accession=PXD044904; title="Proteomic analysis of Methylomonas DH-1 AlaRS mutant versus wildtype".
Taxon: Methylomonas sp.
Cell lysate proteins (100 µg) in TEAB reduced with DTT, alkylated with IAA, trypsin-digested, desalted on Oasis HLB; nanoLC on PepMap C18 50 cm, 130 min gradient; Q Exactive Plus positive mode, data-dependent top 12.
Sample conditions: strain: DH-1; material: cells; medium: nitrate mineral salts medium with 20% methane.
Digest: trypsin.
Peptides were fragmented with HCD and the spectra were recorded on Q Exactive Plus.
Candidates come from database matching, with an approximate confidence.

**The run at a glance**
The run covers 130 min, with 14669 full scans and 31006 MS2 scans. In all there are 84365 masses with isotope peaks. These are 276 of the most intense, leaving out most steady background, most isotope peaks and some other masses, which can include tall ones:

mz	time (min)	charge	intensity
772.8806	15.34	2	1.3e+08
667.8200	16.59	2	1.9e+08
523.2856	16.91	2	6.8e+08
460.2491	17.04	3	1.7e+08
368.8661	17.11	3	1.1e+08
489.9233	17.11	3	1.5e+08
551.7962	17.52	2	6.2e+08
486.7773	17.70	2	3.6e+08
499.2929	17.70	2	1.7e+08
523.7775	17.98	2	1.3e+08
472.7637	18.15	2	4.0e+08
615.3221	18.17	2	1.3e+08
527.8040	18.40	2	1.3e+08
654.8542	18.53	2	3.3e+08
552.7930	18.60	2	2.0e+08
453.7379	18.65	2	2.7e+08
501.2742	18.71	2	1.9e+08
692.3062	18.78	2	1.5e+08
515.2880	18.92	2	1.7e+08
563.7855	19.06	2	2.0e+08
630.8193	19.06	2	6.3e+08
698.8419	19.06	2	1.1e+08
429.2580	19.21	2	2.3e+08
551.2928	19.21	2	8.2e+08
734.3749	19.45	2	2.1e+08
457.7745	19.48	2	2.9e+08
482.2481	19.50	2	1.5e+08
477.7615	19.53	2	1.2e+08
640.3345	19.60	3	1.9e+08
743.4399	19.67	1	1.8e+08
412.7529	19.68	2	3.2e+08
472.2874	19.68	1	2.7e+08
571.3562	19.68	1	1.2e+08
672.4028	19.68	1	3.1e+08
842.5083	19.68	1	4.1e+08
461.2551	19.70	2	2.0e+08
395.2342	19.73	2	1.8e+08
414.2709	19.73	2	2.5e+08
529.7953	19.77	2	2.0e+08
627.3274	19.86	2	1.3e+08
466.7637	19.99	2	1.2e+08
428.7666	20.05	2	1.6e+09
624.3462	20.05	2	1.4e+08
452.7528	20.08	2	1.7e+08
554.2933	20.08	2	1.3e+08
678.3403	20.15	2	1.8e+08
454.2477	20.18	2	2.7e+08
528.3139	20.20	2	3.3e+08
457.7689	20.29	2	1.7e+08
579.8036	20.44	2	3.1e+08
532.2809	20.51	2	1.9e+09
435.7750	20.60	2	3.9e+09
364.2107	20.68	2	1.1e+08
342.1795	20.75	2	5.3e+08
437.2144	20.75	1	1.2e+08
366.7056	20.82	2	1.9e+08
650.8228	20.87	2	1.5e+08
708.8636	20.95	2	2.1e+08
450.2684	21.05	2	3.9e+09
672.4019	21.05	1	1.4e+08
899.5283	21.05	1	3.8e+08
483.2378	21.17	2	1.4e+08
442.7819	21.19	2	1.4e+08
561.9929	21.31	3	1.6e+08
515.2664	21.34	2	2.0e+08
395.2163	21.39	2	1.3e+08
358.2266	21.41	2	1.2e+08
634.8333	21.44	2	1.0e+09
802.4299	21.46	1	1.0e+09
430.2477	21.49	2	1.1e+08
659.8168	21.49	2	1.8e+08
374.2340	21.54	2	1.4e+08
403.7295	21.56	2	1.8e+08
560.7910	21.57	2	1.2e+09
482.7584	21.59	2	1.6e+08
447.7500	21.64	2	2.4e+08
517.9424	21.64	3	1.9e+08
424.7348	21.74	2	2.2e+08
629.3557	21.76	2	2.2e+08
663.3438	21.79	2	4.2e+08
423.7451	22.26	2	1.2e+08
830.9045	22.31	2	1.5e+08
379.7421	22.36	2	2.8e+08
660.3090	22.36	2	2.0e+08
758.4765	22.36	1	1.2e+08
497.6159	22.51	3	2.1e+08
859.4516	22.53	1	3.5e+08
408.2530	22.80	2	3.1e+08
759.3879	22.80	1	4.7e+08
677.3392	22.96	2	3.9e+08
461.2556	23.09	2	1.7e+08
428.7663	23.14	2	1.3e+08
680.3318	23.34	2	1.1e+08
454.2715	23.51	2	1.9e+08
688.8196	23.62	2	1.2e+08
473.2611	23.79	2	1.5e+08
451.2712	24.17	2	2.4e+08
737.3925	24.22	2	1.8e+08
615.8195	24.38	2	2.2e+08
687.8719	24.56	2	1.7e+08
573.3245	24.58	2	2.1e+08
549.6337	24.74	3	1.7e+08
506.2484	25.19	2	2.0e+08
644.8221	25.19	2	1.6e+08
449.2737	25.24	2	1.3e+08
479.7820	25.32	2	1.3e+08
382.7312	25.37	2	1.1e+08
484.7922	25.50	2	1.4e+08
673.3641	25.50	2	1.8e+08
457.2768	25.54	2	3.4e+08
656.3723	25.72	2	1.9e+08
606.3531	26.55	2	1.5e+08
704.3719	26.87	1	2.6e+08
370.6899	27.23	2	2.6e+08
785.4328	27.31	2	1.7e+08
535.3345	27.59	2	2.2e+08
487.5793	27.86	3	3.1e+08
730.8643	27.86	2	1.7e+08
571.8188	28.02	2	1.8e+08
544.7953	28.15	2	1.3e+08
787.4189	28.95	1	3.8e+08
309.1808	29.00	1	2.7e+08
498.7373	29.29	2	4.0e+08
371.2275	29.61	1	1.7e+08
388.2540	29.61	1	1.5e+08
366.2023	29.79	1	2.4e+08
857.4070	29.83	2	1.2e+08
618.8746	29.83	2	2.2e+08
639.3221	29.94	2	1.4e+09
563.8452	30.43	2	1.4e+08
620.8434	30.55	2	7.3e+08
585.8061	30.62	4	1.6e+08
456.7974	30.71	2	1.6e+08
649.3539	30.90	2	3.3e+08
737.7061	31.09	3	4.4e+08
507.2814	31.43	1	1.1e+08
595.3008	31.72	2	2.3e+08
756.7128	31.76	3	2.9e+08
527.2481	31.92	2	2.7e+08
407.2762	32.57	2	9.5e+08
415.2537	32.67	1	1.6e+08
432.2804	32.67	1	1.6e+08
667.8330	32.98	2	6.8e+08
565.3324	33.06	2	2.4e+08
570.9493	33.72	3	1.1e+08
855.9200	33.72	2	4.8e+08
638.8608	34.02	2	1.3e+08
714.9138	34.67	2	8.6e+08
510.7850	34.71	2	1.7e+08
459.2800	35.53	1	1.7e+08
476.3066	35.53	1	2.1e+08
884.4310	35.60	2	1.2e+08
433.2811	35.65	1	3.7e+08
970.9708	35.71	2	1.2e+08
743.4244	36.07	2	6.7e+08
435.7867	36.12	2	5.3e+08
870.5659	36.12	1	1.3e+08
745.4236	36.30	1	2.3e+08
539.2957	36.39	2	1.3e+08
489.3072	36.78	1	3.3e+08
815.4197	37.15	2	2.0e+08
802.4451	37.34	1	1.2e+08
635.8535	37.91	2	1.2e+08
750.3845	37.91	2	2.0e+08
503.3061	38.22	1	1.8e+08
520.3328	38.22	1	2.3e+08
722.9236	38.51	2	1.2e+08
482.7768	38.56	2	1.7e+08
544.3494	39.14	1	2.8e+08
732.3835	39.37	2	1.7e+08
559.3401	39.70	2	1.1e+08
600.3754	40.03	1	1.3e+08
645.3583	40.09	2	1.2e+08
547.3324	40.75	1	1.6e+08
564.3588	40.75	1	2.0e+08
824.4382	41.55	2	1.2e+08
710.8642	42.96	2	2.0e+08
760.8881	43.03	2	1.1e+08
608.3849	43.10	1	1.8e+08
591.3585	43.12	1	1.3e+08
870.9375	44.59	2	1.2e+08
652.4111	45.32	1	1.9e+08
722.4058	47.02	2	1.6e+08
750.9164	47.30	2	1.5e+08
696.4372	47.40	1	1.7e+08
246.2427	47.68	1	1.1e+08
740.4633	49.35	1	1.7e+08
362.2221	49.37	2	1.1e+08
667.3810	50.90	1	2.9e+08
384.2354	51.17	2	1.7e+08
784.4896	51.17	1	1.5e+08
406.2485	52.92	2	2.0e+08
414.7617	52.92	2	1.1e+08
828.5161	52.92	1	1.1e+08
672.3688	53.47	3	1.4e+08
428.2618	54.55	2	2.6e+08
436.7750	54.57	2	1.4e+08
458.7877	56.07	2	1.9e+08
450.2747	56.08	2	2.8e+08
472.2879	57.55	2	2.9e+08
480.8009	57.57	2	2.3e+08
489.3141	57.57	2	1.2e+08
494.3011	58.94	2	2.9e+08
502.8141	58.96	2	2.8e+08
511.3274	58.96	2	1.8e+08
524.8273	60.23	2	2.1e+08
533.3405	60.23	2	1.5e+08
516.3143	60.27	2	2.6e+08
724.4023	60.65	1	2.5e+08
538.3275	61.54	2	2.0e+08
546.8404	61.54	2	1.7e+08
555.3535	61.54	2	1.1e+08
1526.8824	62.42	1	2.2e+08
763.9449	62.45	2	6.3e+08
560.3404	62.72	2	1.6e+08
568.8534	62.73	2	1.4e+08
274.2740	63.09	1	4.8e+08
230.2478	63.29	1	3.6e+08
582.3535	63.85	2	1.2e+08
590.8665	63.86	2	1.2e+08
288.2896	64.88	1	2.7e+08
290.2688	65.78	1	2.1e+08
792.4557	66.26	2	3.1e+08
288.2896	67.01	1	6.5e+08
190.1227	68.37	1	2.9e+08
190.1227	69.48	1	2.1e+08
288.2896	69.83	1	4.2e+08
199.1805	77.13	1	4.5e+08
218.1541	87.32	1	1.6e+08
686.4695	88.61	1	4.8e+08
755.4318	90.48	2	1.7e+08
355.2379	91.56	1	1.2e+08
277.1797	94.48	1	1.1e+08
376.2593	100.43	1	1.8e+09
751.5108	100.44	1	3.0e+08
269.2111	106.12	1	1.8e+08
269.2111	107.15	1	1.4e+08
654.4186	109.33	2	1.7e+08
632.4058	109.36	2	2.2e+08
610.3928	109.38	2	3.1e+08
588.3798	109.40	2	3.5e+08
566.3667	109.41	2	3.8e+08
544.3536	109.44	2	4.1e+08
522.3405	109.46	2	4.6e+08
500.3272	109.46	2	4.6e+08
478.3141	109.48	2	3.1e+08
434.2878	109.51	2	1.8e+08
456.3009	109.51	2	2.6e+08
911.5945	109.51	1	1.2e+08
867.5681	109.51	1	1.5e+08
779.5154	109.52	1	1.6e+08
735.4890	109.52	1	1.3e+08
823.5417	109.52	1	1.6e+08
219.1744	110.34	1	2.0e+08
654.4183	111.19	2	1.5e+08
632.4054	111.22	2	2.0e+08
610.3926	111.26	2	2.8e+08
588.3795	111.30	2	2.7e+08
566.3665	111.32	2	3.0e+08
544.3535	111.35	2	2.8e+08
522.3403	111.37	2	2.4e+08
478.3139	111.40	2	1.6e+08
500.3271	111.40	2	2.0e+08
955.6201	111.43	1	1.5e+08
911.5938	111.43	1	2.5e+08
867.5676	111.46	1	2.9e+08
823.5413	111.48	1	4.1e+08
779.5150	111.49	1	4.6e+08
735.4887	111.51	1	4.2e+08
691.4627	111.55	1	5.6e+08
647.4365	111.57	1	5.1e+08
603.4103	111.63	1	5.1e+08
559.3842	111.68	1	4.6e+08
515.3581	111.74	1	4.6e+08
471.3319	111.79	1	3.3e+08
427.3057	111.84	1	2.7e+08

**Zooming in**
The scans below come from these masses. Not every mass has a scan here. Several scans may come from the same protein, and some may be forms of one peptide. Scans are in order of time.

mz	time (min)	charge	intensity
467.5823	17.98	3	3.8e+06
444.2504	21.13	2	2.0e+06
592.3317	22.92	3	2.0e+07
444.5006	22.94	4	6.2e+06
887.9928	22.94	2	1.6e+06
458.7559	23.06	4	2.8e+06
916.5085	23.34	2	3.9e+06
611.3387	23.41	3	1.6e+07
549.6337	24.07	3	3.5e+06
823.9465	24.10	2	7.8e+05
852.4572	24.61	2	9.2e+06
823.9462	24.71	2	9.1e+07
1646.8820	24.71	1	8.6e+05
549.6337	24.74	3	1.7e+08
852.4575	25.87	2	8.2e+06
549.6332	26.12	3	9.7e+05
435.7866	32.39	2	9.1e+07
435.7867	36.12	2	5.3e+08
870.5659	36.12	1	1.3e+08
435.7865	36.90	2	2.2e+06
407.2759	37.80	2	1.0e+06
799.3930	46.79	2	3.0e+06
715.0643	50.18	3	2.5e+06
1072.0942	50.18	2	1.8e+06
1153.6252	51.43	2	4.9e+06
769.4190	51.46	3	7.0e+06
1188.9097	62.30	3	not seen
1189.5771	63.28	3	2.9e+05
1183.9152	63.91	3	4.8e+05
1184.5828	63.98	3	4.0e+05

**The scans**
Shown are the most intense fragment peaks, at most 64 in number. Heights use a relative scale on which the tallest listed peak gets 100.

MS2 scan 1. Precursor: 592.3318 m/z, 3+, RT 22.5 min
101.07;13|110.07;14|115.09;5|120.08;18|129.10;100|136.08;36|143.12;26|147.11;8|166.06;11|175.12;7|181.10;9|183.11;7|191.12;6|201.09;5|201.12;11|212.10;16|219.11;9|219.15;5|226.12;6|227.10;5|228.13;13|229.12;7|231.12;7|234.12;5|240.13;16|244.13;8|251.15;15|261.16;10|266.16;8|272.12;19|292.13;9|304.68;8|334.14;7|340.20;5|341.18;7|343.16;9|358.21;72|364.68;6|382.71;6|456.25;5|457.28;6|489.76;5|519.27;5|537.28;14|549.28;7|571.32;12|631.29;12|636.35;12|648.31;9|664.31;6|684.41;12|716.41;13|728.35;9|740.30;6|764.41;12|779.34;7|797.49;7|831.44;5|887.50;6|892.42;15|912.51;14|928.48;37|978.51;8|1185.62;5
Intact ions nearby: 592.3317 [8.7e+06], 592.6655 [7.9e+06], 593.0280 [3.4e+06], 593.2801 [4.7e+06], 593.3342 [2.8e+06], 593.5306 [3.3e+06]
Peptide call: KHAAEVQVDLINVPNK (high)
Peak assignments:
- imm Q, 101.07
- imm H, 110.07
- y(1)-H2O, 129.10
- y(1), 147.11
- y(2)-NH3, 244.13
- y(2), 261.16
- b(2), 266.16
- int(AAE), 272.12
- y(3)-H2O, 340.20
- y(3)-NH3, 341.18
- int(QVD), 343.16
- y(3), 358.21
- b(7)++, 382.71
- int(EVQV), 456.25
- y(4), 457.28
- b(9)++, 489.76
- b(5)-H2O, 519.27
- b(5), 537.28
- y(5), 571.32
- b(6), 636.35
- y(6), 684.41
- b(7), 764.41
- y(7), 797.49
- y(8), 912.51
- b(9), 978.51

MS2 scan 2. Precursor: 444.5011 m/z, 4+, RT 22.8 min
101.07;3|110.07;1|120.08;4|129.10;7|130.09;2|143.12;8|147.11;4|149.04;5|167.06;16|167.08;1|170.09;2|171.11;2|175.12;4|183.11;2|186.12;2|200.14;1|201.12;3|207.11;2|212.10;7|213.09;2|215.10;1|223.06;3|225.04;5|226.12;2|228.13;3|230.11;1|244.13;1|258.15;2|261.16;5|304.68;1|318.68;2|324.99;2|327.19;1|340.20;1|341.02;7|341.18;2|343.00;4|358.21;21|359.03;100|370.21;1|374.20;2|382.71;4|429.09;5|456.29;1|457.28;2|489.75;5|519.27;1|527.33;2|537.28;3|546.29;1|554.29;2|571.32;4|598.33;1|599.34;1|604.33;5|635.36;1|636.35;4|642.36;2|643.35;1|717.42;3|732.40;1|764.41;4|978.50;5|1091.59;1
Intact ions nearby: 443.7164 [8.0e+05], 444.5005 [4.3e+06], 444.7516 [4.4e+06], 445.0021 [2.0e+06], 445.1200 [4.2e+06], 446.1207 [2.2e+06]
Same neutral mass as scan 1, in a different charge state and at about the same time. Recurring here: scan 1's b(7)++, b(9), b(9)++, y(1), y(2), y(3), y(4) and y(5).
Peptide call: KHAAEVQVDLINVPNK (high)
Peak assignments:
- imm Q, 101.07
- imm H, 110.07
- y(1)-H2O, 129.10
- y(1)-NH3, 130.09
- y(1), 147.11
- y(2)-NH3, 244.13
- y(2), 261.16
- b(6)++, 318.68
- y(3)-H2O, 340.20
- y(3)-NH3, 341.18
- y(3), 358.21
- b(7)-NH3++, 374.20
- b(7)++, 382.71
- y(4), 457.28
- b(9)++, 489.75
- b(5)-H2O, 519.27
- b(5), 537.28
- b(10)++, 546.29
- y(5)-NH3, 554.29
- y(5), 571.32
- b(6), 636.35
- b(7), 764.41
- b(9), 978.50
- b(10), 1091.59

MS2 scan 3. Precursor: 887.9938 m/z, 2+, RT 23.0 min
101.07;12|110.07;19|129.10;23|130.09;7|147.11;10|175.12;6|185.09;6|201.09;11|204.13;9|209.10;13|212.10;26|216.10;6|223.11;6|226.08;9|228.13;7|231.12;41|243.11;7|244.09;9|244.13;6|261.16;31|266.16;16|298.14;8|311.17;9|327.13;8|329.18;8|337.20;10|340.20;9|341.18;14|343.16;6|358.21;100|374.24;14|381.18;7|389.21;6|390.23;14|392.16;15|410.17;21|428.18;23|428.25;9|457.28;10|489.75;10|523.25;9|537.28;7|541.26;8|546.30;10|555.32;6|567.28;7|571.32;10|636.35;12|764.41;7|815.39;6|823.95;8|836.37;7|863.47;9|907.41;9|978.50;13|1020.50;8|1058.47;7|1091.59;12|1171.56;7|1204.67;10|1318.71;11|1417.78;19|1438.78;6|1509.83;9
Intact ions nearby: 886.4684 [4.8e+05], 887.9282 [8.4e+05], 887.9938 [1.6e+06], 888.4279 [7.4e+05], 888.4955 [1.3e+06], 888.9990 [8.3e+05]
The same neutral mass as scan 1, in a different charge state and at about the same time. Shared peaks include that scan's b(7), b(9), b(9)++, y(1), y(2), y(3), y(4) and y(5).
Peptide call: KHAAEVQVDLINVPNK (high)
Peak assignments:
- imm Q, 101.07
- imm H, 110.07
- y(1)-H2O, 129.10
- y(1)-NH3, 130.09
- y(1), 147.11
- int(AE), 201.09
- int(HA), 209.10
- int(PN), 212.10
- int(VQ), 228.13
- y(2)-NH3, 244.13
- y(2), 261.16
- b(2), 266.16
- int(NVP), 311.17
- b(3), 337.20
- y(3)-H2O, 340.20
- y(3)-NH3, 341.18
- int(QVD), 343.16
- y(3), 358.21
- y(4), 457.28
- b(9)++, 489.75
- b(5), 537.28
- b(10)++, 546.30
- y(5), 571.32
- b(6), 636.35
- b(7), 764.41
- y(15)++, 823.95
- b(8), 863.47
- b(9), 978.50
- b(10), 1091.59
- b(11), 1204.67
- b(12), 1318.71
- b(13), 1417.78
- y(13), 1438.78
- y(14), 1509.83

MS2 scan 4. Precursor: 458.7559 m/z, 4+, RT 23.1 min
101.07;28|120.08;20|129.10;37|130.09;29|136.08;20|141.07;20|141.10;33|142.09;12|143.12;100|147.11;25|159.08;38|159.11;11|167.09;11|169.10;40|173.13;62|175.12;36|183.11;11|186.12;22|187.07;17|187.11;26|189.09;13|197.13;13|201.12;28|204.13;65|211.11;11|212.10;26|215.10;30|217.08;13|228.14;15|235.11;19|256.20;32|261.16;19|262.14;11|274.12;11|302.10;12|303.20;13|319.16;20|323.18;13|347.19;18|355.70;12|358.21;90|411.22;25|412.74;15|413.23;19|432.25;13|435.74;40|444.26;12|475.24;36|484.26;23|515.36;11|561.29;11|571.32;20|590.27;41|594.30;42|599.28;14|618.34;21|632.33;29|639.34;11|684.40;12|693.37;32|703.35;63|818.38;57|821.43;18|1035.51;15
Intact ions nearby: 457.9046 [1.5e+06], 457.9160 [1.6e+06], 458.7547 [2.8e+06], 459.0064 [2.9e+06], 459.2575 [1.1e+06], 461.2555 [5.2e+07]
Relative to scan 2, the neutral mass is about 57.02 Da heavier. The peaks in common include that scan's y(1), y(2), y(3) and y(5). Moved by the same mass, divided by the ion's charge: that scan's b(5) to 594.30, b(6) to 693.37, b(6)++ to 347.19, b(7) to 821.43, b(7)++ to 411.22.
Peptide call: [+57.0215]-KHAAEVQVDLINVPNK (medium) / K[+57.0215]HAAEVQVDLINVPNK (very low)
The doubt is over which residue is modified.
Peak assignments (first sequence):
- imm Q, 101.07
- y(1)-H2O, 129.10
- y(1)-NH3, 130.09
- y(1), 147.11
- b(1), 186.12
- y(2), 261.16
- b(2), 323.18
- b(6)++, 347.19
- y(3), 358.21
- b(7)++, 411.22
- y(5), 571.32
- b(5), 594.30
- y(6), 684.40
- b(6), 693.37
- b(7), 821.43
- b(9), 1035.51

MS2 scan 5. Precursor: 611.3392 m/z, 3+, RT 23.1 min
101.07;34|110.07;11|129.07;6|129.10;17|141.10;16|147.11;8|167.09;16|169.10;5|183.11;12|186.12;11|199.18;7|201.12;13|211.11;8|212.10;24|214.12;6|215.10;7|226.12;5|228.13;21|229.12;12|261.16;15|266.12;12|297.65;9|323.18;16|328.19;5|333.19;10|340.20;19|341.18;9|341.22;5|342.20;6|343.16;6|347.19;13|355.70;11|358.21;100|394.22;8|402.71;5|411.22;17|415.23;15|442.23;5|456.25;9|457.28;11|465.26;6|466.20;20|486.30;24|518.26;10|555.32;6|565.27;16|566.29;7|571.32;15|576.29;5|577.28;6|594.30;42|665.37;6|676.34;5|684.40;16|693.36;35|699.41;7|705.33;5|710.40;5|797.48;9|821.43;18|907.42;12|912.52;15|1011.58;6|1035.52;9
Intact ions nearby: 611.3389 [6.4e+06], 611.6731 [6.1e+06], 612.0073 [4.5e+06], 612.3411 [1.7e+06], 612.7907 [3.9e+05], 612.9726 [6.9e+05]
Relative to scan 2, the neutral mass is about 57.02 Da heavier. Shared peaks include scan 2's y(1), y(2), y(3), y(4) and y(5). Shifted by that mass, divided by the ion's charge: scan 2's b(5) to 594.30, b(6) to 693.36, b(6)++ to 347.19, b(7) to 821.43, b(7)++ to 411.22.
Peptide call: [+57.0215]-KHAAEVQVDLINVPNK (fairly high)
Peak assignments:
- imm Q, 101.07
- imm H, 110.07
- y(1)-H2O, 129.10
- y(1), 147.11
- b(1), 186.12
- int(EV-CO), 201.12
- int(EV-H2O), 211.11
- int(PN), 212.10
- int(NV), 214.12
- int(VD), 215.10
- int(VQ), 228.13
- int(EV), 229.12
- y(2), 261.16
- b(5)++, 297.65
- b(2), 323.18
- int(VDL), 328.19
- y(3)-H2O, 340.20
- y(3)-NH3, 341.18
- int(DLI), 342.20
- int(QVD), 343.16
- b(6)++, 347.19
- y(3), 358.21
- b(3), 394.22
- b(7)-NH3++, 402.71
- b(7)++, 411.22
- int(VQVD), 442.23
- int(EVQV), 456.25
- y(4), 457.28
- b(4), 465.26
- b(9)++, 518.26
- b(10)-NH3++, 566.29
- y(5), 571.32
- b(5)-H2O, 576.29
- b(5)-NH3, 577.28
- b(5), 594.30
- a(6), 665.37
- b(6)-NH3, 676.34
- y(6), 684.40
- b(6), 693.36
- y(7), 797.48
- b(7), 821.43
- y(8), 912.52
- y(9), 1011.58
- b(9), 1035.52

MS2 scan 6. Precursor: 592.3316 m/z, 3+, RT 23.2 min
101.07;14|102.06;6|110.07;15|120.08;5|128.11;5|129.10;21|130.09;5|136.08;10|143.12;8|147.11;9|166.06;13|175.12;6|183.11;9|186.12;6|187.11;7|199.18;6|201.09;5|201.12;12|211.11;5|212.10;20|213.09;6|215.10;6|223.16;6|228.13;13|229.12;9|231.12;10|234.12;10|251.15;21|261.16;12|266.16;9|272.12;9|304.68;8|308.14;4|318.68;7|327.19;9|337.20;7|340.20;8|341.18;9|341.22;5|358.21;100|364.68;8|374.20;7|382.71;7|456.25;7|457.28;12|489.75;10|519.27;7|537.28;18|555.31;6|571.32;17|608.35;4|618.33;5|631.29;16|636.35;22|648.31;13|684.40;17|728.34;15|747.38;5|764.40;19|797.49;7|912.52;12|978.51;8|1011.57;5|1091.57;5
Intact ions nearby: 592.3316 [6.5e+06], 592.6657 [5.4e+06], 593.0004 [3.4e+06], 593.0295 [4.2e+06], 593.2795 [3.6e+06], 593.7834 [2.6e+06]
Same neutral mass as scan 3, at another charge and at about the same time. Recurring here: scan 3's b(7), b(9), b(9)++, y(1), y(2), y(3), y(4) and y(5).
Peptide call: KHAAEVQVDLINVPNK (high)
Peak assignments:
- imm Q, 101.07
- imm E, 102.06
- imm H, 110.07
- y(1)-H2O, 129.10
- y(1)-NH3, 130.09
- y(1), 147.11
- int(VD-CO), 187.11
- int(AE), 201.09
- int(EV-CO), 201.12
- int(EV-H2O), 211.11
- int(PN), 212.10
- int(VD), 215.10
- int(VQ), 228.13
- int(EV), 229.12
- y(2), 261.16
- b(2), 266.16
- int(AAE), 272.12
- b(6)++, 318.68
- b(3), 337.20
- y(3)-H2O, 340.20
- y(3)-NH3, 341.18
- int(LIN), 341.22
- y(3), 358.21
- b(7)-NH3++, 374.20
- b(7)++, 382.71
- int(EVQV), 456.25
- y(4), 457.28
- b(9)++, 489.75
- b(5)-H2O, 519.27
- b(5), 537.28
- y(5), 571.32
- a(6), 608.35
- b(6)-H2O, 618.33
- b(6), 636.35
- y(6), 684.40
- b(7)-NH3, 747.38
- b(7), 764.40
- y(7), 797.49
- y(8), 912.52
- b(9), 978.51

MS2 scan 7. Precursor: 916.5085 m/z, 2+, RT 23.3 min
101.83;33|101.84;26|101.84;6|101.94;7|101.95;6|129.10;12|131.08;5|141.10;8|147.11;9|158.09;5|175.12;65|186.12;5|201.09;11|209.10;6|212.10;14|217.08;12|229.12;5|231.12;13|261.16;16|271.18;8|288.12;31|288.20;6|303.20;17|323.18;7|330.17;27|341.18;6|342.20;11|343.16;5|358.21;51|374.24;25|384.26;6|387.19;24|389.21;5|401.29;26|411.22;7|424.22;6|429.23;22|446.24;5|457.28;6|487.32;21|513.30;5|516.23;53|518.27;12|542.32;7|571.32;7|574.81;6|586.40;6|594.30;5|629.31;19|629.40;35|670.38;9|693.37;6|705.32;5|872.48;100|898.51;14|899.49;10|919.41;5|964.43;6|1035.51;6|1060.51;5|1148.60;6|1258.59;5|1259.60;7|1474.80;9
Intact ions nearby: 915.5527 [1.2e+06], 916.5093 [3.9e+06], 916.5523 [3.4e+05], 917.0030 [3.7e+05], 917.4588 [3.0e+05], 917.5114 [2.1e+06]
Same neutral mass as scan 5, in a different charge state and at about the same time. A modification may sit on another residue here, which would move the fragments between the two sites. The peaks in common include that scan's b(6), b(9), b(9)++, y(1), y(2), y(3), y(4) and y(5).
Peptide call: KH[+57.0215]AAEVQVDLINVPNK (low) / K[+57.0215]HAAEVQVDLINVPNK (very low) / [+57.0215]-KHAAEVQVDLINVPNK (very low)
The doubt is over which residue is modified.
Peak assignments (first sequence):
- y(1)-H2O, 129.10
- y(1), 147.11
- y(2), 261.16
- b(2), 323.18
- y(3)-NH3, 341.18
- y(3), 358.21
- y(4), 457.28
- b(9)++, 518.27
- y(5), 571.32
- b(10)++, 574.81
- b(5), 594.30
- b(6), 693.37
- b(9), 1035.51
- b(10), 1148.60
- b(13), 1474.80

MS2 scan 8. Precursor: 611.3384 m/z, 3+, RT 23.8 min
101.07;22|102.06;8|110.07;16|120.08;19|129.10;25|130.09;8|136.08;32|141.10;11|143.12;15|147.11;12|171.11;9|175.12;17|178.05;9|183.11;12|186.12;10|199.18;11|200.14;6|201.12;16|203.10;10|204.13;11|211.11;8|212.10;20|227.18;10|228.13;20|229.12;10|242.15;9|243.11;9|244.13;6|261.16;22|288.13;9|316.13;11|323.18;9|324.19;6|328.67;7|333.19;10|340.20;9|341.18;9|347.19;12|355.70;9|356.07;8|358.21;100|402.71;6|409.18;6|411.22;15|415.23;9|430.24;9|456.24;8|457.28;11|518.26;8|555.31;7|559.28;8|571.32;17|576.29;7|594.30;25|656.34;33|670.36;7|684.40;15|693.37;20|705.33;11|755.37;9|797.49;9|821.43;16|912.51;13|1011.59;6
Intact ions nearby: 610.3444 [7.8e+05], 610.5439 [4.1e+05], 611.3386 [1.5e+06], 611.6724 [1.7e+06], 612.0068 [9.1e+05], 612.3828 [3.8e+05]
Same precursor as scan 5. Recurring here: that scan's y(2), y(3), y(4), y(5), y(6), y(7), y(8) and y(9).
Peptide call: [+57.0215]-KHAAEVQVDLINVPNK (fairly high)
Peak assignments:
- imm Q, 101.07
- imm E, 102.06
- imm H, 110.07
- y(1)-H2O, 129.10
- y(1)-NH3, 130.09
- y(1), 147.11
- b(1), 186.12
- int(LI-CO), 199.18
- int(VQ-CO), 200.14
- int(EV-CO), 201.12
- int(EV-H2O), 211.11
- int(PN), 212.10
- int(LI), 227.18
- int(VQ), 228.13
- int(EV), 229.12
- y(2)-NH3, 244.13
- y(2), 261.16
- y(3)-H2O, 340.20
- y(3)-NH3, 341.18
- b(6)++, 347.19
- y(3), 358.21
- b(7)-NH3++, 402.71
- int(HAAE), 409.18
- b(7)++, 411.22
- int(EVQV), 456.24
- y(4), 457.28
- b(9)++, 518.26
- y(5), 571.32
- b(5)-H2O, 576.29
- b(5), 594.30
- y(6), 684.40
- b(6), 693.37
- y(7), 797.49
- b(7), 821.43
- y(8), 912.51
- y(9), 1011.59

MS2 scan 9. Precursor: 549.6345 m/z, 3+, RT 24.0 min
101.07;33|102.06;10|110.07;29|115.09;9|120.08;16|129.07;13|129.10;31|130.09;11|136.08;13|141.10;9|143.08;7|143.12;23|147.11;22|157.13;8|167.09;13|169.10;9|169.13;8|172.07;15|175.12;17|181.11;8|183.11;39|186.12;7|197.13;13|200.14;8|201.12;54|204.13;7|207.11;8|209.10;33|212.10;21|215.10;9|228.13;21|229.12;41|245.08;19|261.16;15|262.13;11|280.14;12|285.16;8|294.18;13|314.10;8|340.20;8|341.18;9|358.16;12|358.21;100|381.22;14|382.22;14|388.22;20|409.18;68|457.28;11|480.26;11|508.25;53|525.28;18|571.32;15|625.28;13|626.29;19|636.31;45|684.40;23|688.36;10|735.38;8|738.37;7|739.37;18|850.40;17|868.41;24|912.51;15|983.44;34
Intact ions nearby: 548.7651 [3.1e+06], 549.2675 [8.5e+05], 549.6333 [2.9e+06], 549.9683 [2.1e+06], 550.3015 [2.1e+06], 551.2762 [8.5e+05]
Against scan 6, this peptide measures about 128.09 Da lighter. The peaks in common include that scan's y(1), y(2), y(3), y(4), y(5), y(6) and y(8). Shifted by that mass: that scan's b(3) to 209.10 (b(2) here), b(5) to 409.18 (b(4) here), b(6) to 508.25 (b(5) here), b(7) to 636.31 (b(6) here), b(9) to 850.40 (b(8) here).
Peptide call: HAAEVQVDLINVPNK (high)
Peak assignments:
- imm Q, 101.07
- imm E, 102.06
- imm H, 110.07
- int(AA-CO), 115.09
- y(1)-H2O, 129.10
- y(1)-NH3, 130.09
- int(AA), 143.08
- y(1), 147.11
- int(VP-CO), 169.13
- a(2), 181.11
- int(VP), 197.13
- int(VQ-CO), 200.14
- int(EV-CO), 201.12
- b(2), 209.10
- int(PN), 212.10
- int(VD), 215.10
- int(VQ), 228.13
- int(EV), 229.12
- y(2), 261.16
- b(3)-H2O, 262.13
- b(3), 280.14
- y(3)-H2O, 340.20
- y(3)-NH3, 341.18
- y(3), 358.21
- b(4), 409.18
- y(4), 457.28
- a(5), 480.26
- b(5), 508.25
- y(5), 571.32
- b(6), 636.31
- y(6), 684.40
- b(7), 735.38
- b(8), 850.40
- y(8), 912.51

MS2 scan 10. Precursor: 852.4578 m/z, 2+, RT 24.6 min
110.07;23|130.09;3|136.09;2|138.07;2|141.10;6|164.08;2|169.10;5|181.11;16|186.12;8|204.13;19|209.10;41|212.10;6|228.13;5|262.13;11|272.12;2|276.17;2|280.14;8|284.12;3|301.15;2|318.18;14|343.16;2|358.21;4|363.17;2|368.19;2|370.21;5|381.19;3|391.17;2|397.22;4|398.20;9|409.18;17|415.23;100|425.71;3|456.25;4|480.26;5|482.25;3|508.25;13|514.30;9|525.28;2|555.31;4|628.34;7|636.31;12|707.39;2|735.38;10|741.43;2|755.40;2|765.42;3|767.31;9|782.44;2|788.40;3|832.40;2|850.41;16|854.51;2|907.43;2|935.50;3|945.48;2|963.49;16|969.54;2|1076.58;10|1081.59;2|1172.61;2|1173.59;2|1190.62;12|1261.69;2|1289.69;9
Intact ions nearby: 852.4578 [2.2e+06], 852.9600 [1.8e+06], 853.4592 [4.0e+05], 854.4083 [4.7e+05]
Peptide call: no reliable match

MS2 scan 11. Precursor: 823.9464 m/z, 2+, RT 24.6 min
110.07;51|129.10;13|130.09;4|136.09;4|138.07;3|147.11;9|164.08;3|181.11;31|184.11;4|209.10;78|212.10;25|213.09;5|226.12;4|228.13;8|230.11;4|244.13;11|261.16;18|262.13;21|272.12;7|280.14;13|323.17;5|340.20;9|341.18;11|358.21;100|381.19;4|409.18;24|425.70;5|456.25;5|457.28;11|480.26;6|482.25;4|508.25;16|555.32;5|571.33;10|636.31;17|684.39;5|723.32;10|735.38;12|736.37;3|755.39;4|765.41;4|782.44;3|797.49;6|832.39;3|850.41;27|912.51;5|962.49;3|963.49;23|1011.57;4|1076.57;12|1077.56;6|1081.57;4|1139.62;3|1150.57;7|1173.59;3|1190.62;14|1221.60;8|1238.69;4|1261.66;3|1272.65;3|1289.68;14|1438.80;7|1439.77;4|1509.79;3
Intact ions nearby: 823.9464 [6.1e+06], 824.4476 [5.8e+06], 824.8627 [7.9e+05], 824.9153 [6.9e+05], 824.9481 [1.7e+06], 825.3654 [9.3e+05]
Same neutral mass as scan 9, at another charge. The peaks in common include that scan's b(6), b(7), b(8), y(1), y(2), y(3), y(4) and y(8).
Peptide call: HAAEVQVDLINVPNK (high)
Peak assignments:
- imm H, 110.07
- y(1)-H2O, 129.10
- y(1)-NH3, 130.09
- y(1), 147.11
- a(2), 181.11
- int(PN-CO), 184.11
- b(2), 209.10
- int(PN), 212.10
- int(VQ), 228.13
- y(2)-NH3, 244.13
- y(2), 261.16
- b(3)-H2O, 262.13
- int(AAE), 272.12
- b(3), 280.14
- y(3)-H2O, 340.20
- y(3)-NH3, 341.18
- y(3), 358.21
- a(4), 381.19
- b(4), 409.18
- b(8)++, 425.70
- int(EVQV), 456.25
- y(4), 457.28
- a(5), 480.26
- b(9)++, 482.25
- b(5), 508.25
- b(6), 636.31
- b(7), 735.38
- y(7), 797.49
- b(8)-H2O, 832.39
- b(8), 850.41
- y(8), 912.51
- b(9), 963.49
- b(10), 1076.57
- b(11)-NH3, 1173.59
- b(11), 1190.62
- b(12)-NH3, 1272.65
- b(12), 1289.68
- y(13), 1438.80

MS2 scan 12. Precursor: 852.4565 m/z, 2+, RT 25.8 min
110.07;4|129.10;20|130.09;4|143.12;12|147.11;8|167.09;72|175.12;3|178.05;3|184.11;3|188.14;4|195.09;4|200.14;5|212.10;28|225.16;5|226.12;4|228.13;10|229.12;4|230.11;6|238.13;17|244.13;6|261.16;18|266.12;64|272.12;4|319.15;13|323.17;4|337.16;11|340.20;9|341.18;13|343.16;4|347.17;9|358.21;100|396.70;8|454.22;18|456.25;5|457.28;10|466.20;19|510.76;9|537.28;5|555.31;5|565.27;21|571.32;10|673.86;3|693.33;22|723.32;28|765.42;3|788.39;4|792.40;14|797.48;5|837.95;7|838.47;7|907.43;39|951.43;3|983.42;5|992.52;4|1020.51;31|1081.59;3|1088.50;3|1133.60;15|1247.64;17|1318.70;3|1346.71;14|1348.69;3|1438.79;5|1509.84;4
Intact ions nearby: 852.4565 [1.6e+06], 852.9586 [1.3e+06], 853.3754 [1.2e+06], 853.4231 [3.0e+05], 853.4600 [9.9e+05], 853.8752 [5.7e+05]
Relative to scan 9, the neutral mass is about 57.02 Da heavier. Recurring here: that scan's y(1), y(2), y(3), y(4) and y(5). Moved by the same mass: that scan's b(2) to 266.12, b(3) to 337.16, b(4) to 466.20, b(5) to 565.27, b(6) to 693.33.
Peptide call: H[+57.0215]AAEVQVDLINVPNK (medium) / [+57.0215]-HAAEVQVDLINVPNK (very low)
The doubt is over which residue is modified.
Peak assignments (first sequence):
- imm H, 110.07
- y(1)-H2O, 129.10
- y(1)-NH3, 130.09
- y(1), 147.11
- a(1), 167.09
- int(PN-CO), 184.11
- int(VQ-CO), 200.14
- int(PN), 212.10
- int(VQ), 228.13
- int(EV), 229.12
- a(2), 238.13
- y(2)-NH3, 244.13
- y(2), 261.16
- b(2), 266.12
- int(AAE), 272.12
- b(3)-H2O, 319.15
- b(3), 337.16
- y(3)-H2O, 340.20
- y(3)-NH3, 341.18
- int(QVD), 343.16
- y(3), 358.21
- b(7)++, 396.70
- b(8)++, 454.22
- int(EVQV), 456.25
- y(4), 457.28
- b(4), 466.20
- b(9)++, 510.76
- a(5), 537.28
- b(5), 565.27
- y(5), 571.32
- b(12)++, 673.86
- b(6), 693.33
- b(7), 792.40
- y(7), 797.48
- b(8), 907.43
- a(9), 992.52
- b(9), 1020.51
- b(10), 1133.60
- b(11), 1247.64
- a(12), 1318.70
- b(12), 1346.71
- y(13), 1438.79
- y(14), 1509.84

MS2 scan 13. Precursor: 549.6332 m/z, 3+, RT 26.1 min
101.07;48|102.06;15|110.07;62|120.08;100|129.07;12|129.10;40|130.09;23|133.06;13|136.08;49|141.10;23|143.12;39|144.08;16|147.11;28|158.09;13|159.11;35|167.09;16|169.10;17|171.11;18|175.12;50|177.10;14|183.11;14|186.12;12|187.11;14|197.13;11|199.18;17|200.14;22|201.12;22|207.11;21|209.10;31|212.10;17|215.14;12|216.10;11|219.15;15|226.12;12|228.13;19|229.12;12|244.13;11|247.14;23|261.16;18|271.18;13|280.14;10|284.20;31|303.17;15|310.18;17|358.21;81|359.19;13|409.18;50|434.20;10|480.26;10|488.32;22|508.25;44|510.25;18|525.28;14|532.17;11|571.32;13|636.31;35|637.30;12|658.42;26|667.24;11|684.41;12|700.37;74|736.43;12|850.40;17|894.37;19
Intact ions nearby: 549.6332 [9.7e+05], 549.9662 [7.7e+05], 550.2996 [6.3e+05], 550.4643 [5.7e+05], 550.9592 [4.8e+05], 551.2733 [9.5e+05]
The same neutral mass as scan 11, in a different charge state, but 2 min later. The peaks in common include scan 11's b(3), b(4), b(5), b(6), b(8), y(1), y(2) and y(3).
Peptide call: HAAEVQVDLINVPNK (high)
Peak assignments:
- imm Q, 101.07
- imm E, 102.06
- imm H, 110.07
- y(1)-H2O, 129.10
- y(1)-NH3, 130.09
- y(1), 147.11
- b(2), 209.10
- y(2)-NH3, 244.13
- y(2), 261.16
- b(3), 280.14
- y(3), 358.21
- b(4), 409.18
- a(5), 480.26
- b(5), 508.25
- y(5), 571.32
- b(6), 636.31
- y(6), 684.41
- b(8), 850.40

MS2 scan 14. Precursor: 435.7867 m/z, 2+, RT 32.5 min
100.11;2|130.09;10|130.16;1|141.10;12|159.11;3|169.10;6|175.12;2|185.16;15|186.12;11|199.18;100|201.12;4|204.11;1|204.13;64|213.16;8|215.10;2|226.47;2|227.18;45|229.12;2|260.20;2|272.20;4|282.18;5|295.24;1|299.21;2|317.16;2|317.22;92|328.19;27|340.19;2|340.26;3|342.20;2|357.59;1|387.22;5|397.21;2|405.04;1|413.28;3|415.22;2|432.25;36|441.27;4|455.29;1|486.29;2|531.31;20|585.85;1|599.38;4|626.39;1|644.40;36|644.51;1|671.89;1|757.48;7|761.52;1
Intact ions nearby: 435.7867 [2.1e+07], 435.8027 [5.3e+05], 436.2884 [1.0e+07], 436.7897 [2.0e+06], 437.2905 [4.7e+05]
Peptide call: LLLVDLK[+57.0215] (medium)
Peak assignments:
- int(LV-CO), 185.16
- y(1)-H2O, 186.12
- a(2), 199.18
- int(DL-CO), 201.12
- y(1), 204.13
- int(LV), 213.16
- int(VD), 215.10
- b(2), 227.18
- int(DL), 229.12
- y(2)-H2O, 299.21
- y(2), 317.22
- int(LVD), 328.19
- b(3), 340.26
- y(3)-NH3, 415.22
- y(3), 432.25
- int(LLVD), 441.27
- y(4), 531.31
- y(5)-H2O, 626.39
- y(5), 644.40
- y(6), 757.48

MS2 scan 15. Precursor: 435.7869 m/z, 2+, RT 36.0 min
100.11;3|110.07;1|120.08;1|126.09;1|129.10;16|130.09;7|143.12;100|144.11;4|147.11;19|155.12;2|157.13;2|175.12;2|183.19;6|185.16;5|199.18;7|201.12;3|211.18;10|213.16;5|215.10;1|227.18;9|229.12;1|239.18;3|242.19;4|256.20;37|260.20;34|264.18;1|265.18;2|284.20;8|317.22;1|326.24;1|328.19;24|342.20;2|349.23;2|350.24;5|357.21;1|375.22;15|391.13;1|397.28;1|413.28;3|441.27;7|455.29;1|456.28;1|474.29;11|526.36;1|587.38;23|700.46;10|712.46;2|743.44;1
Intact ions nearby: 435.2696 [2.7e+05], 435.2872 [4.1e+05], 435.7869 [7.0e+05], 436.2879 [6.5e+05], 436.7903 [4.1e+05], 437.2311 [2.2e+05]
Peptide call: [+57.0215]-LLLVDLK (fairly high)
Peak assignments:
- y(1)-H2O, 129.10
- y(1)-NH3, 130.09
- a(1), 143.12
- y(1), 147.11
- int(LV-CO), 185.16
- int(LL-CO), 199.18
- int(DL-CO), 201.12
- int(LV), 213.16
- int(VD), 215.10
- int(LL), 227.18
- int(DL), 229.12
- y(2)-H2O, 242.19
- a(2), 256.20
- y(2), 260.20
- b(2), 284.20
- int(LLV), 326.24
- int(LVD), 328.19
- y(3)-H2O, 357.21
- y(3), 375.22
- b(3), 397.28
- int(LLVD), 441.27
- y(4)-H2O, 456.28
- y(4), 474.29
- y(5), 587.38
- y(6), 700.46

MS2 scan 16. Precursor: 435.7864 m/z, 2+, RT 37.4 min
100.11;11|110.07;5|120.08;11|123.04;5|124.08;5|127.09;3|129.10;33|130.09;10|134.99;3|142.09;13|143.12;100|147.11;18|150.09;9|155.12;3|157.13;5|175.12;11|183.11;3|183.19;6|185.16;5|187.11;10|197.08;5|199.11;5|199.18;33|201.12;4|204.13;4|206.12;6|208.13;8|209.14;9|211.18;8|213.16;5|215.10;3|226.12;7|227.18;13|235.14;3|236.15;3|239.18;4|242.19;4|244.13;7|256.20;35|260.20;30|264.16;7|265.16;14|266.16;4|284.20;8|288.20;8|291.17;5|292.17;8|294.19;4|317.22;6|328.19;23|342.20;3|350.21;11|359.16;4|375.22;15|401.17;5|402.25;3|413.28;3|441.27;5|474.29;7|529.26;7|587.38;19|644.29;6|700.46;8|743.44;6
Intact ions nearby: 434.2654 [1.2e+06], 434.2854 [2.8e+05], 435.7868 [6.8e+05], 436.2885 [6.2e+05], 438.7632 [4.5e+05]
Same precursor as scan 15. The peaks in common include scan 15's b(2), y(1), y(2), y(3), y(4), y(5) and y(6).
Peptide call: [+57.0215]-LLLVDLK (fairly high)
Peak assignments:
- y(1)-H2O, 129.10
- y(1)-NH3, 130.09
- a(1), 143.12
- y(1), 147.11
- y(2)-H2O, 242.19
- a(2), 256.20
- y(2), 260.20
- b(2), 284.20
- y(5)++, 294.19
- int(LVD), 328.19
- y(3), 375.22
- int(LLVD), 441.27
- y(4), 474.29
- y(5), 587.38
- y(6), 700.46

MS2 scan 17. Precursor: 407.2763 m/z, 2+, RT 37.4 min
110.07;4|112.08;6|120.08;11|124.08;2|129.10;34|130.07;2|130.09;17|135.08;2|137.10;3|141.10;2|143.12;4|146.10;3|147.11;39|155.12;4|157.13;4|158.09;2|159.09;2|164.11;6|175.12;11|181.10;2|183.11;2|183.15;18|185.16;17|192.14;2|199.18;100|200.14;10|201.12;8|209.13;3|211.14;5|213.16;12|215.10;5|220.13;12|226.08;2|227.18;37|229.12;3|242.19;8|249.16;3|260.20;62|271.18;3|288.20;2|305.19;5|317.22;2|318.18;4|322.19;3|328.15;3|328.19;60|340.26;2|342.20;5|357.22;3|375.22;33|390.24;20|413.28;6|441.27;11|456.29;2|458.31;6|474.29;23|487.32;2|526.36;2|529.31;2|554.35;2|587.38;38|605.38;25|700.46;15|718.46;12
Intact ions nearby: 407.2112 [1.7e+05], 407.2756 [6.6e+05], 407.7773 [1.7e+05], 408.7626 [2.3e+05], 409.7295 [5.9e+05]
Against scan 16, this peptide measures about 57.02 Da lighter. The peaks in common include that scan's y(1), y(2), y(3), y(4), y(5) and y(6). Moved by the same mass: that scan's b(2) to 227.18.
Peptide call: LLLVDLK (high)
Peak assignments:
- y(1)-H2O, 129.10
- y(1)-NH3, 130.09
- y(1), 147.11
- int(LV-CO), 185.16
- a(2), 199.18
- int(DL-CO), 201.12
- int(LV), 213.16
- int(VD), 215.10
- b(2), 227.18
- int(DL), 229.12
- y(2)-H2O, 242.19
- y(2), 260.20
- int(LVD), 328.19
- b(3), 340.26
- y(3)-H2O, 357.22
- y(3), 375.22
- int(LLVD), 441.27
- y(4), 474.29
- y(5), 587.38
- y(6), 700.46

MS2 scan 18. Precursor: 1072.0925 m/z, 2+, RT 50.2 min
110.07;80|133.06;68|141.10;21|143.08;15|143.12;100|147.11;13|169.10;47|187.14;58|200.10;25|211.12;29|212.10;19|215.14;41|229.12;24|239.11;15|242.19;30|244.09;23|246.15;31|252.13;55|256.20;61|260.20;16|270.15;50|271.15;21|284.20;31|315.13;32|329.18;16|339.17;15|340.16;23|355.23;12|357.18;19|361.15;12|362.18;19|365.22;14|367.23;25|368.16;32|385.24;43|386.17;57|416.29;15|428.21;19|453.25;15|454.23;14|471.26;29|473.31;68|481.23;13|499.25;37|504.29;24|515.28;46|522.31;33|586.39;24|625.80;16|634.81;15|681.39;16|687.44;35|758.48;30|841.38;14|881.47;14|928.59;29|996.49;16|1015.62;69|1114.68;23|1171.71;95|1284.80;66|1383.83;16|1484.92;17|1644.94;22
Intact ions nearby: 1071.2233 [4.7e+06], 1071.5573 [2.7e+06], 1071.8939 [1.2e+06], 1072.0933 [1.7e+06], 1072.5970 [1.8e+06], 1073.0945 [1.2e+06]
Peptide call: AAGADIC[+57.0215]TVLGVSGLATIGGVIK (high)
Peak assignments:
- b(2), 143.08
- y(1), 147.11
- b(3), 200.10
- y(2)-H2O, 242.19
- int(GAD), 244.09
- y(2), 260.20
- int(AGAD), 315.13
- int(SGLA), 329.18
- int(GADI), 357.18
- int(C[+57.0215]TV), 361.15
- b(5)-H2O, 368.16
- b(5), 386.17
- y(4), 416.29
- a(6), 471.26
- y(5), 473.31
- b(6), 499.25
- y(6), 586.39
- y(7), 687.44
- y(8), 758.48
- b(9)-H2O, 841.38
- y(10), 928.59
- y(11), 1015.62
- y(12), 1114.68
- y(13), 1171.71
- y(14), 1284.80
- y(16), 1484.92
- y(17), 1644.94

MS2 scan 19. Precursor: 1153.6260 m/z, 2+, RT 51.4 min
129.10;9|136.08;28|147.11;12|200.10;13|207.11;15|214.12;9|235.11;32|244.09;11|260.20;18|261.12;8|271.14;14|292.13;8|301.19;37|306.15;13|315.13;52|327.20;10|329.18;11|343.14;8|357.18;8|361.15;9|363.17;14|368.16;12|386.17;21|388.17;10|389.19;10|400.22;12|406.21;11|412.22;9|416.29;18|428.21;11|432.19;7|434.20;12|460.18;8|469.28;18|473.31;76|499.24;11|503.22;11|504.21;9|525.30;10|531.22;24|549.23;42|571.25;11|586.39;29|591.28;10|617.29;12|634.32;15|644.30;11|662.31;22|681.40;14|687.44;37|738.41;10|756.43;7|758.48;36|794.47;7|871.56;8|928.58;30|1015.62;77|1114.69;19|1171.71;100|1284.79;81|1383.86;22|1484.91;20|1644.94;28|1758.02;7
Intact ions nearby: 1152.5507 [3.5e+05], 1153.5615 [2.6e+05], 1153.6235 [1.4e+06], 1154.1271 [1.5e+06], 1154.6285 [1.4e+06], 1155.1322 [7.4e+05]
Relative to scan 18, this peptide measures about 163.07 Da heavier. Shared peaks include scan 18's y(8), y(10), y(11), y(12), y(13), y(14), y(16) and y(17). Moved by the same mass: that scan's b(2) to 306.15 (b(3) here), b(3) to 363.17 (b(4) here), b(5) to 549.23 (b(6) here), b(6) to 662.31 (b(7) here).
Peptide call: YAAGADIC[+57.0215]TVLGVSGLATIGGVIK (high)
Peak assignments:
- y(1)-H2O, 129.10
- imm Y, 136.08
- y(1), 147.11
- int(AAG), 200.10
- a(2), 207.11
- int(GGV), 214.12
- b(2), 235.11
- int(GAD), 244.09
- y(2), 260.20
- int(AAGA), 271.14
- b(3), 306.15
- int(AGAD), 315.13
- int(IGGV), 327.20
- int(SGLA), 329.18
- int(C[+57.0215]TV-H2O), 343.14
- int(GADI), 357.18
- int(C[+57.0215]TV), 361.15
- b(4), 363.17
- a(5), 406.21
- y(4), 416.29
- b(5), 434.20
- int(ADIC[+57.0215]), 460.18
- y(5), 473.31
- b(6)-H2O, 531.22
- b(6), 549.23
- y(6), 586.39
- a(7), 634.32
- b(7)-H2O, 644.30
- b(7), 662.31
- y(7), 687.44
- y(8), 758.48
- y(9), 871.56
- y(10), 928.58
- y(11), 1015.62
- y(12), 1114.69
- y(13), 1171.71
- y(14), 1284.79
- y(15), 1383.86
- y(16), 1484.91
- y(17), 1644.94
- y(18), 1758.02

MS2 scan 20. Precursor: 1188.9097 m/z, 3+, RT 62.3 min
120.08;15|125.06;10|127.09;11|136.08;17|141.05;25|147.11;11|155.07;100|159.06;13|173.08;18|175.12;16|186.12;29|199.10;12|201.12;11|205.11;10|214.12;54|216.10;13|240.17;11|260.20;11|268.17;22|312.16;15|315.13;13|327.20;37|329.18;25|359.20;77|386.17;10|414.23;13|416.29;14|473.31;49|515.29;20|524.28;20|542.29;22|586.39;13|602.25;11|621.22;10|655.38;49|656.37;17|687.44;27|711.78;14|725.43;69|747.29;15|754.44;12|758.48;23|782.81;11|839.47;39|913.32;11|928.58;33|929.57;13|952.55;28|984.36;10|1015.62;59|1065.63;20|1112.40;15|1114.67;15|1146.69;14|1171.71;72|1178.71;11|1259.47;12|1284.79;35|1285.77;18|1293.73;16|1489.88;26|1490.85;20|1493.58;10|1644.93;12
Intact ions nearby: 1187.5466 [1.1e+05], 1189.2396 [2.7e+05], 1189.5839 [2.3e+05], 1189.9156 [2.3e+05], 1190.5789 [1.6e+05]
Relative to scan 19, this peptide measures about 1258.47 Da heavier. Recurring here: scan 19's y(7), y(8), y(10), y(11), y(12), y(13), y(14) and y(17). Shifted by that mass: that scan's b(2) to 1493.58 (b(14) here).
Peptide call: TM[+15.9949]DAGEYEAGAFYAAGADIC[+57.0215]TVLGVSGLATIGGVIK (high)
Peak assignments:
- imm F, 120.08
- imm Y, 136.08
- y(1), 147.11
- int(GGV), 214.12
- y(2), 260.20
- int(AGAD), 315.13
- int(IGGV), 327.20
- int(SGLA), 329.18
- y(4), 416.29
- y(5), 473.31
- y(6), 586.39
- b(6), 621.22
- y(7), 687.44
- y(8), 758.48
- b(8), 913.32
- y(10), 928.58
- b(9), 984.36
- y(11), 1015.62
- b(11), 1112.40
- y(12), 1114.67
- y(13), 1171.71
- b(12), 1259.47
- y(14), 1284.79
- b(14), 1493.58
- y(17), 1644.93

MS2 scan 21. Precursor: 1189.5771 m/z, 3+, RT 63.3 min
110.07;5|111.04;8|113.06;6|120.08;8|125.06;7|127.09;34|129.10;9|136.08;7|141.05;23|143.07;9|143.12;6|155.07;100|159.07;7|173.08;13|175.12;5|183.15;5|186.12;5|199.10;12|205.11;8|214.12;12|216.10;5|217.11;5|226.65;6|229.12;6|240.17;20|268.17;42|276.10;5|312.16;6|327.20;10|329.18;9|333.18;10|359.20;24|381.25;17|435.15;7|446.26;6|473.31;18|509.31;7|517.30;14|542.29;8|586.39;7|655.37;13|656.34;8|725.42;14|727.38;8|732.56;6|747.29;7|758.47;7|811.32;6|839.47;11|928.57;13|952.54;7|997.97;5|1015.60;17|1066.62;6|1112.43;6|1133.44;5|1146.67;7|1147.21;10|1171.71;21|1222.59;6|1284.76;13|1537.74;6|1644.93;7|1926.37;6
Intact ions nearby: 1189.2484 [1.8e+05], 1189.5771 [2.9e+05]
Peptide call: TM[+15.9949]DAGEYEAGAFYAAGADIC[+57.0215]TVLGVSGLATIGGVIK with an M+2 precursor (fairly high)
Peak assignments:
- imm F, 120.08
- y(1)-H2O, 129.10
- imm Y, 136.08
- b(4), 435.15
- y(5), 473.31
- y(6), 586.39
- y(8), 758.47
- y(10), 928.57
- y(11), 1015.60
- b(11), 1112.43
- y(13), 1171.71
- y(14), 1284.76
- y(17), 1644.93

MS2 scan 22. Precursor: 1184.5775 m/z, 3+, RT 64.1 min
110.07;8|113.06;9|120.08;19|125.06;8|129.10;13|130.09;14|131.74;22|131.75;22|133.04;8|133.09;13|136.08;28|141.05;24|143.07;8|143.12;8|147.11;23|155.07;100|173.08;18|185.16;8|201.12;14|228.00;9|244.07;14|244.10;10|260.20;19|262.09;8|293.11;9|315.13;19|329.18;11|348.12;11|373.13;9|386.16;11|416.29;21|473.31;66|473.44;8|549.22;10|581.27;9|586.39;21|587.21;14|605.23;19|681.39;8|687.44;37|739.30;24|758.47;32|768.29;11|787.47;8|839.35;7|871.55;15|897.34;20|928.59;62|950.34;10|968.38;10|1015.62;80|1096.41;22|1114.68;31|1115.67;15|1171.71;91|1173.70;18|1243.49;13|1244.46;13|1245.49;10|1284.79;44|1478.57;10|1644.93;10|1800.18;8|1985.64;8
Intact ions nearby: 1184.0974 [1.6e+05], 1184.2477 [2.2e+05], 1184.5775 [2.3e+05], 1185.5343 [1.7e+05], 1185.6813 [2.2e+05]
Peptide call: TMDAGEYEAGAFYAAGADIC[+57.0215]TVLGVSGLATIGGVIK with an M+3 precursor (fairly high)
Peak assignments:
- imm F, 120.08
- y(1)-H2O, 129.10
- y(1)-NH3, 130.09
- imm C(cam), 133.04
- imm Y, 136.08
- y(1), 147.11
- int(TV), 201.12
- int(C[+57.0215]T-H2O), 244.07
- y(2), 260.20
- int(C[+57.0215]T), 262.09
- int(EY), 293.11
- int(AGAD), 315.13
- int(SGLA), 329.18
- b(3), 348.12
- int(DAGE), 373.13
- y(4), 416.29
- y(5), 473.31
- y(6), 586.39
- b(6)-H2O, 587.21
- b(6), 605.23
- y(7), 687.44
- y(8), 758.47
- b(7), 768.29
- y(9), 871.55
- b(8), 897.34
- y(10), 928.59
- b(9)-H2O, 950.34
- b(9), 968.38
- y(11), 1015.62
- b(11), 1096.41
- y(12), 1114.68
- y(13), 1171.71
- b(12), 1243.49
- y(14), 1284.79
- y(17), 1644.93

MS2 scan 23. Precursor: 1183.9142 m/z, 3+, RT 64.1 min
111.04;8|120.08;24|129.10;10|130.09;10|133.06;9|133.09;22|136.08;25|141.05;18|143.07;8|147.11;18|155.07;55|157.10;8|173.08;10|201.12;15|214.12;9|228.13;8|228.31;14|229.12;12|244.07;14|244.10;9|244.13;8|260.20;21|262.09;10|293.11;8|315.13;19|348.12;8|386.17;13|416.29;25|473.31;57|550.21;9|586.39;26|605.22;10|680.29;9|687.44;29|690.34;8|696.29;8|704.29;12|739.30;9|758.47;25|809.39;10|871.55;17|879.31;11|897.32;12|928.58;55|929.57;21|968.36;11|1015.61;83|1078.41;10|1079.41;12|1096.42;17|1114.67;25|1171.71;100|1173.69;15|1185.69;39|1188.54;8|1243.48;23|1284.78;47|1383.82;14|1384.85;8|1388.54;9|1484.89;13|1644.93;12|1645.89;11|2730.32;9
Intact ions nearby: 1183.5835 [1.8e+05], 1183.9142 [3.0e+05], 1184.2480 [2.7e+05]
Peptide call: TMDAGEYEAGAFYAAGADIC[+57.0215]TVLGVSGLATIGGVIK with an M+1 precursor (high)
Peak assignments:
- imm F, 120.08
- y(1)-H2O, 129.10
- y(1)-NH3, 130.09
- imm Y, 136.08
- y(1), 147.11
- int(GV), 157.10
- int(TV), 201.12
- int(GGV), 214.12
- int(IGG), 228.13
- int(DI), 229.12
- y(2), 260.20
- int(EY), 293.11
- int(AGAD), 315.13
- b(3), 348.12
- y(4), 416.29
- y(5), 473.31
- y(6), 586.39
- b(6), 605.22
- y(7), 687.44
- y(8), 758.47
- y(9), 871.55
- b(8)-H2O, 879.31
- b(8), 897.32
- y(10), 928.58
- b(9), 968.36
- y(11), 1015.61
- b(11)-H2O, 1078.41
- b(11)-H2O 13C, 1079.41
- b(11), 1096.42
- y(12), 1114.67
- y(13), 1171.71
- b(12), 1243.48
- y(14), 1284.78
- b(13)-H2O, 1388.54
- y(16), 1484.89
- y(17), 1644.93

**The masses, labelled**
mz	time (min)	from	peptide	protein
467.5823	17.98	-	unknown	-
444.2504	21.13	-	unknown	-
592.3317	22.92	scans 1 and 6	KHAAEVQVDLINVPNK	3-hexulose-6-phosphate synthase (A0A177MZG5)
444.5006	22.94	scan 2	KHAAEVQVDLINVPNK	3-hexulose-6-phosphate synthase (A0A177MZG5)
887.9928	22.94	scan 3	KHAAEVQVDLINVPNK	3-hexulose-6-phosphate synthase (A0A177MZG5)
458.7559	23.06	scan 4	[+57.0215]-KHAAEVQVDLINVPNK (site uncertain)	3-hexulose-6-phosphate synthase (A0A177MZG5)
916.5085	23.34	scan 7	KH[+57.0215]AAEVQVDLINVPNK (site uncertain)	3-hexulose-6-phosphate synthase (A0A177MZG5)
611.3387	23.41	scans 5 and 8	[+57.0215]-KHAAEVQVDLINVPNK	3-hexulose-6-phosphate synthase (A0A177MZG5)
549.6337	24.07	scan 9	HAAEVQVDLINVPNK	3-hexulose-6-phosphate synthase (A0A177MZG5)
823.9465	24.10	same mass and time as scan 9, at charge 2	HAAEVQVDLINVPNK	3-hexulose-6-phosphate synthase (A0A177MZG5)
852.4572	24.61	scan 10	unknown	-
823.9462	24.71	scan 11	HAAEVQVDLINVPNK	3-hexulose-6-phosphate synthase (A0A177MZG5)
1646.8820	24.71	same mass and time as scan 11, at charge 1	HAAEVQVDLINVPNK	3-hexulose-6-phosphate synthase (A0A177MZG5)
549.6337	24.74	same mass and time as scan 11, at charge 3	HAAEVQVDLINVPNK	3-hexulose-6-phosphate synthase (A0A177MZG5)
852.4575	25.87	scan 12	H[+57.0215]AAEVQVDLINVPNK (site uncertain)	3-hexulose-6-phosphate synthase (A0A177MZG5)
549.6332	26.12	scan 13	HAAEVQVDLINVPNK	3-hexulose-6-phosphate synthase (A0A177MZG5)
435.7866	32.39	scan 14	LLLVDLK[+57.0215] (uncertain)	3-hexulose-6-phosphate synthase (A0A177MZG5), if the peptide is right
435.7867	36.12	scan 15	[+57.0215]-LLLVDLK	3-hexulose-6-phosphate synthase (A0A177MZG5)
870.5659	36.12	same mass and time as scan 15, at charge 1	[+57.0215]-LLLVDLK	3-hexulose-6-phosphate synthase (A0A177MZG5)
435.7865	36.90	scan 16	[+57.0215]-LLLVDLK	3-hexulose-6-phosphate synthase (A0A177MZG5)
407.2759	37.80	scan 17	LLLVDLK	3-hexulose-6-phosphate synthase (A0A177MZG5)
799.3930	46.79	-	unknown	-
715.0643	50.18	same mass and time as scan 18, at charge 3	AAGADIC[+57.0215]TVLGVSGLATIGGVIK	3-hexulose-6-phosphate synthase (A0A177MZG5)
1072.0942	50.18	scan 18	AAGADIC[+57.0215]TVLGVSGLATIGGVIK	3-hexulose-6-phosphate synthase (A0A177MZG5)
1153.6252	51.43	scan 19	YAAGADIC[+57.0215]TVLGVSGLATIGGVIK	3-hexulose-6-phosphate synthase (A0A177MZG5)
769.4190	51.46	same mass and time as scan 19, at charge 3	YAAGADIC[+57.0215]TVLGVSGLATIGGVIK	3-hexulose-6-phosphate synthase (A0A177MZG5)
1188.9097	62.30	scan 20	TM[+15.9949]DAGEYEAGAFYAAGADIC[+57.0215]TVLGVSGLATIGGVIK	3-hexulose-6-phosphate synthase (A0A177MZG5)
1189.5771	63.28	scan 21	TM[+15.9949]DAGEYEAGAFYAAGADIC[+57.0215]TVLGVSGLATIGGVIK with an M+2 precursor	3-hexulose-6-phosphate synthase (A0A177MZG5)
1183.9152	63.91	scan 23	TMDAGEYEAGAFYAAGADIC[+57.0215]TVLGVSGLATIGGVIK with an M+1 precursor	3-hexulose-6-phosphate synthase (A0A177MZG5)
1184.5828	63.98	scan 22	TMDAGEYEAGAFYAAGADIC[+57.0215]TVLGVSGLATIGGVIK with an M+3 precursor	3-hexulose-6-phosphate synthase (A0A177MZG5)

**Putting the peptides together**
- Scans 1, 2, 3, 4, 5, 6, 7, 8, 9, 11, 12, 13, 15, 16, 17, 18, 19, 20, 21, 22 and 23: 6 peptides of 3-hexulose-6-phosphate synthase (A1356_20700, A0A177MZG5, Methylomonas koyamae). These scans cover residues 58-100 and 104-119 of its 215 residues. Scan 14 may belong here too.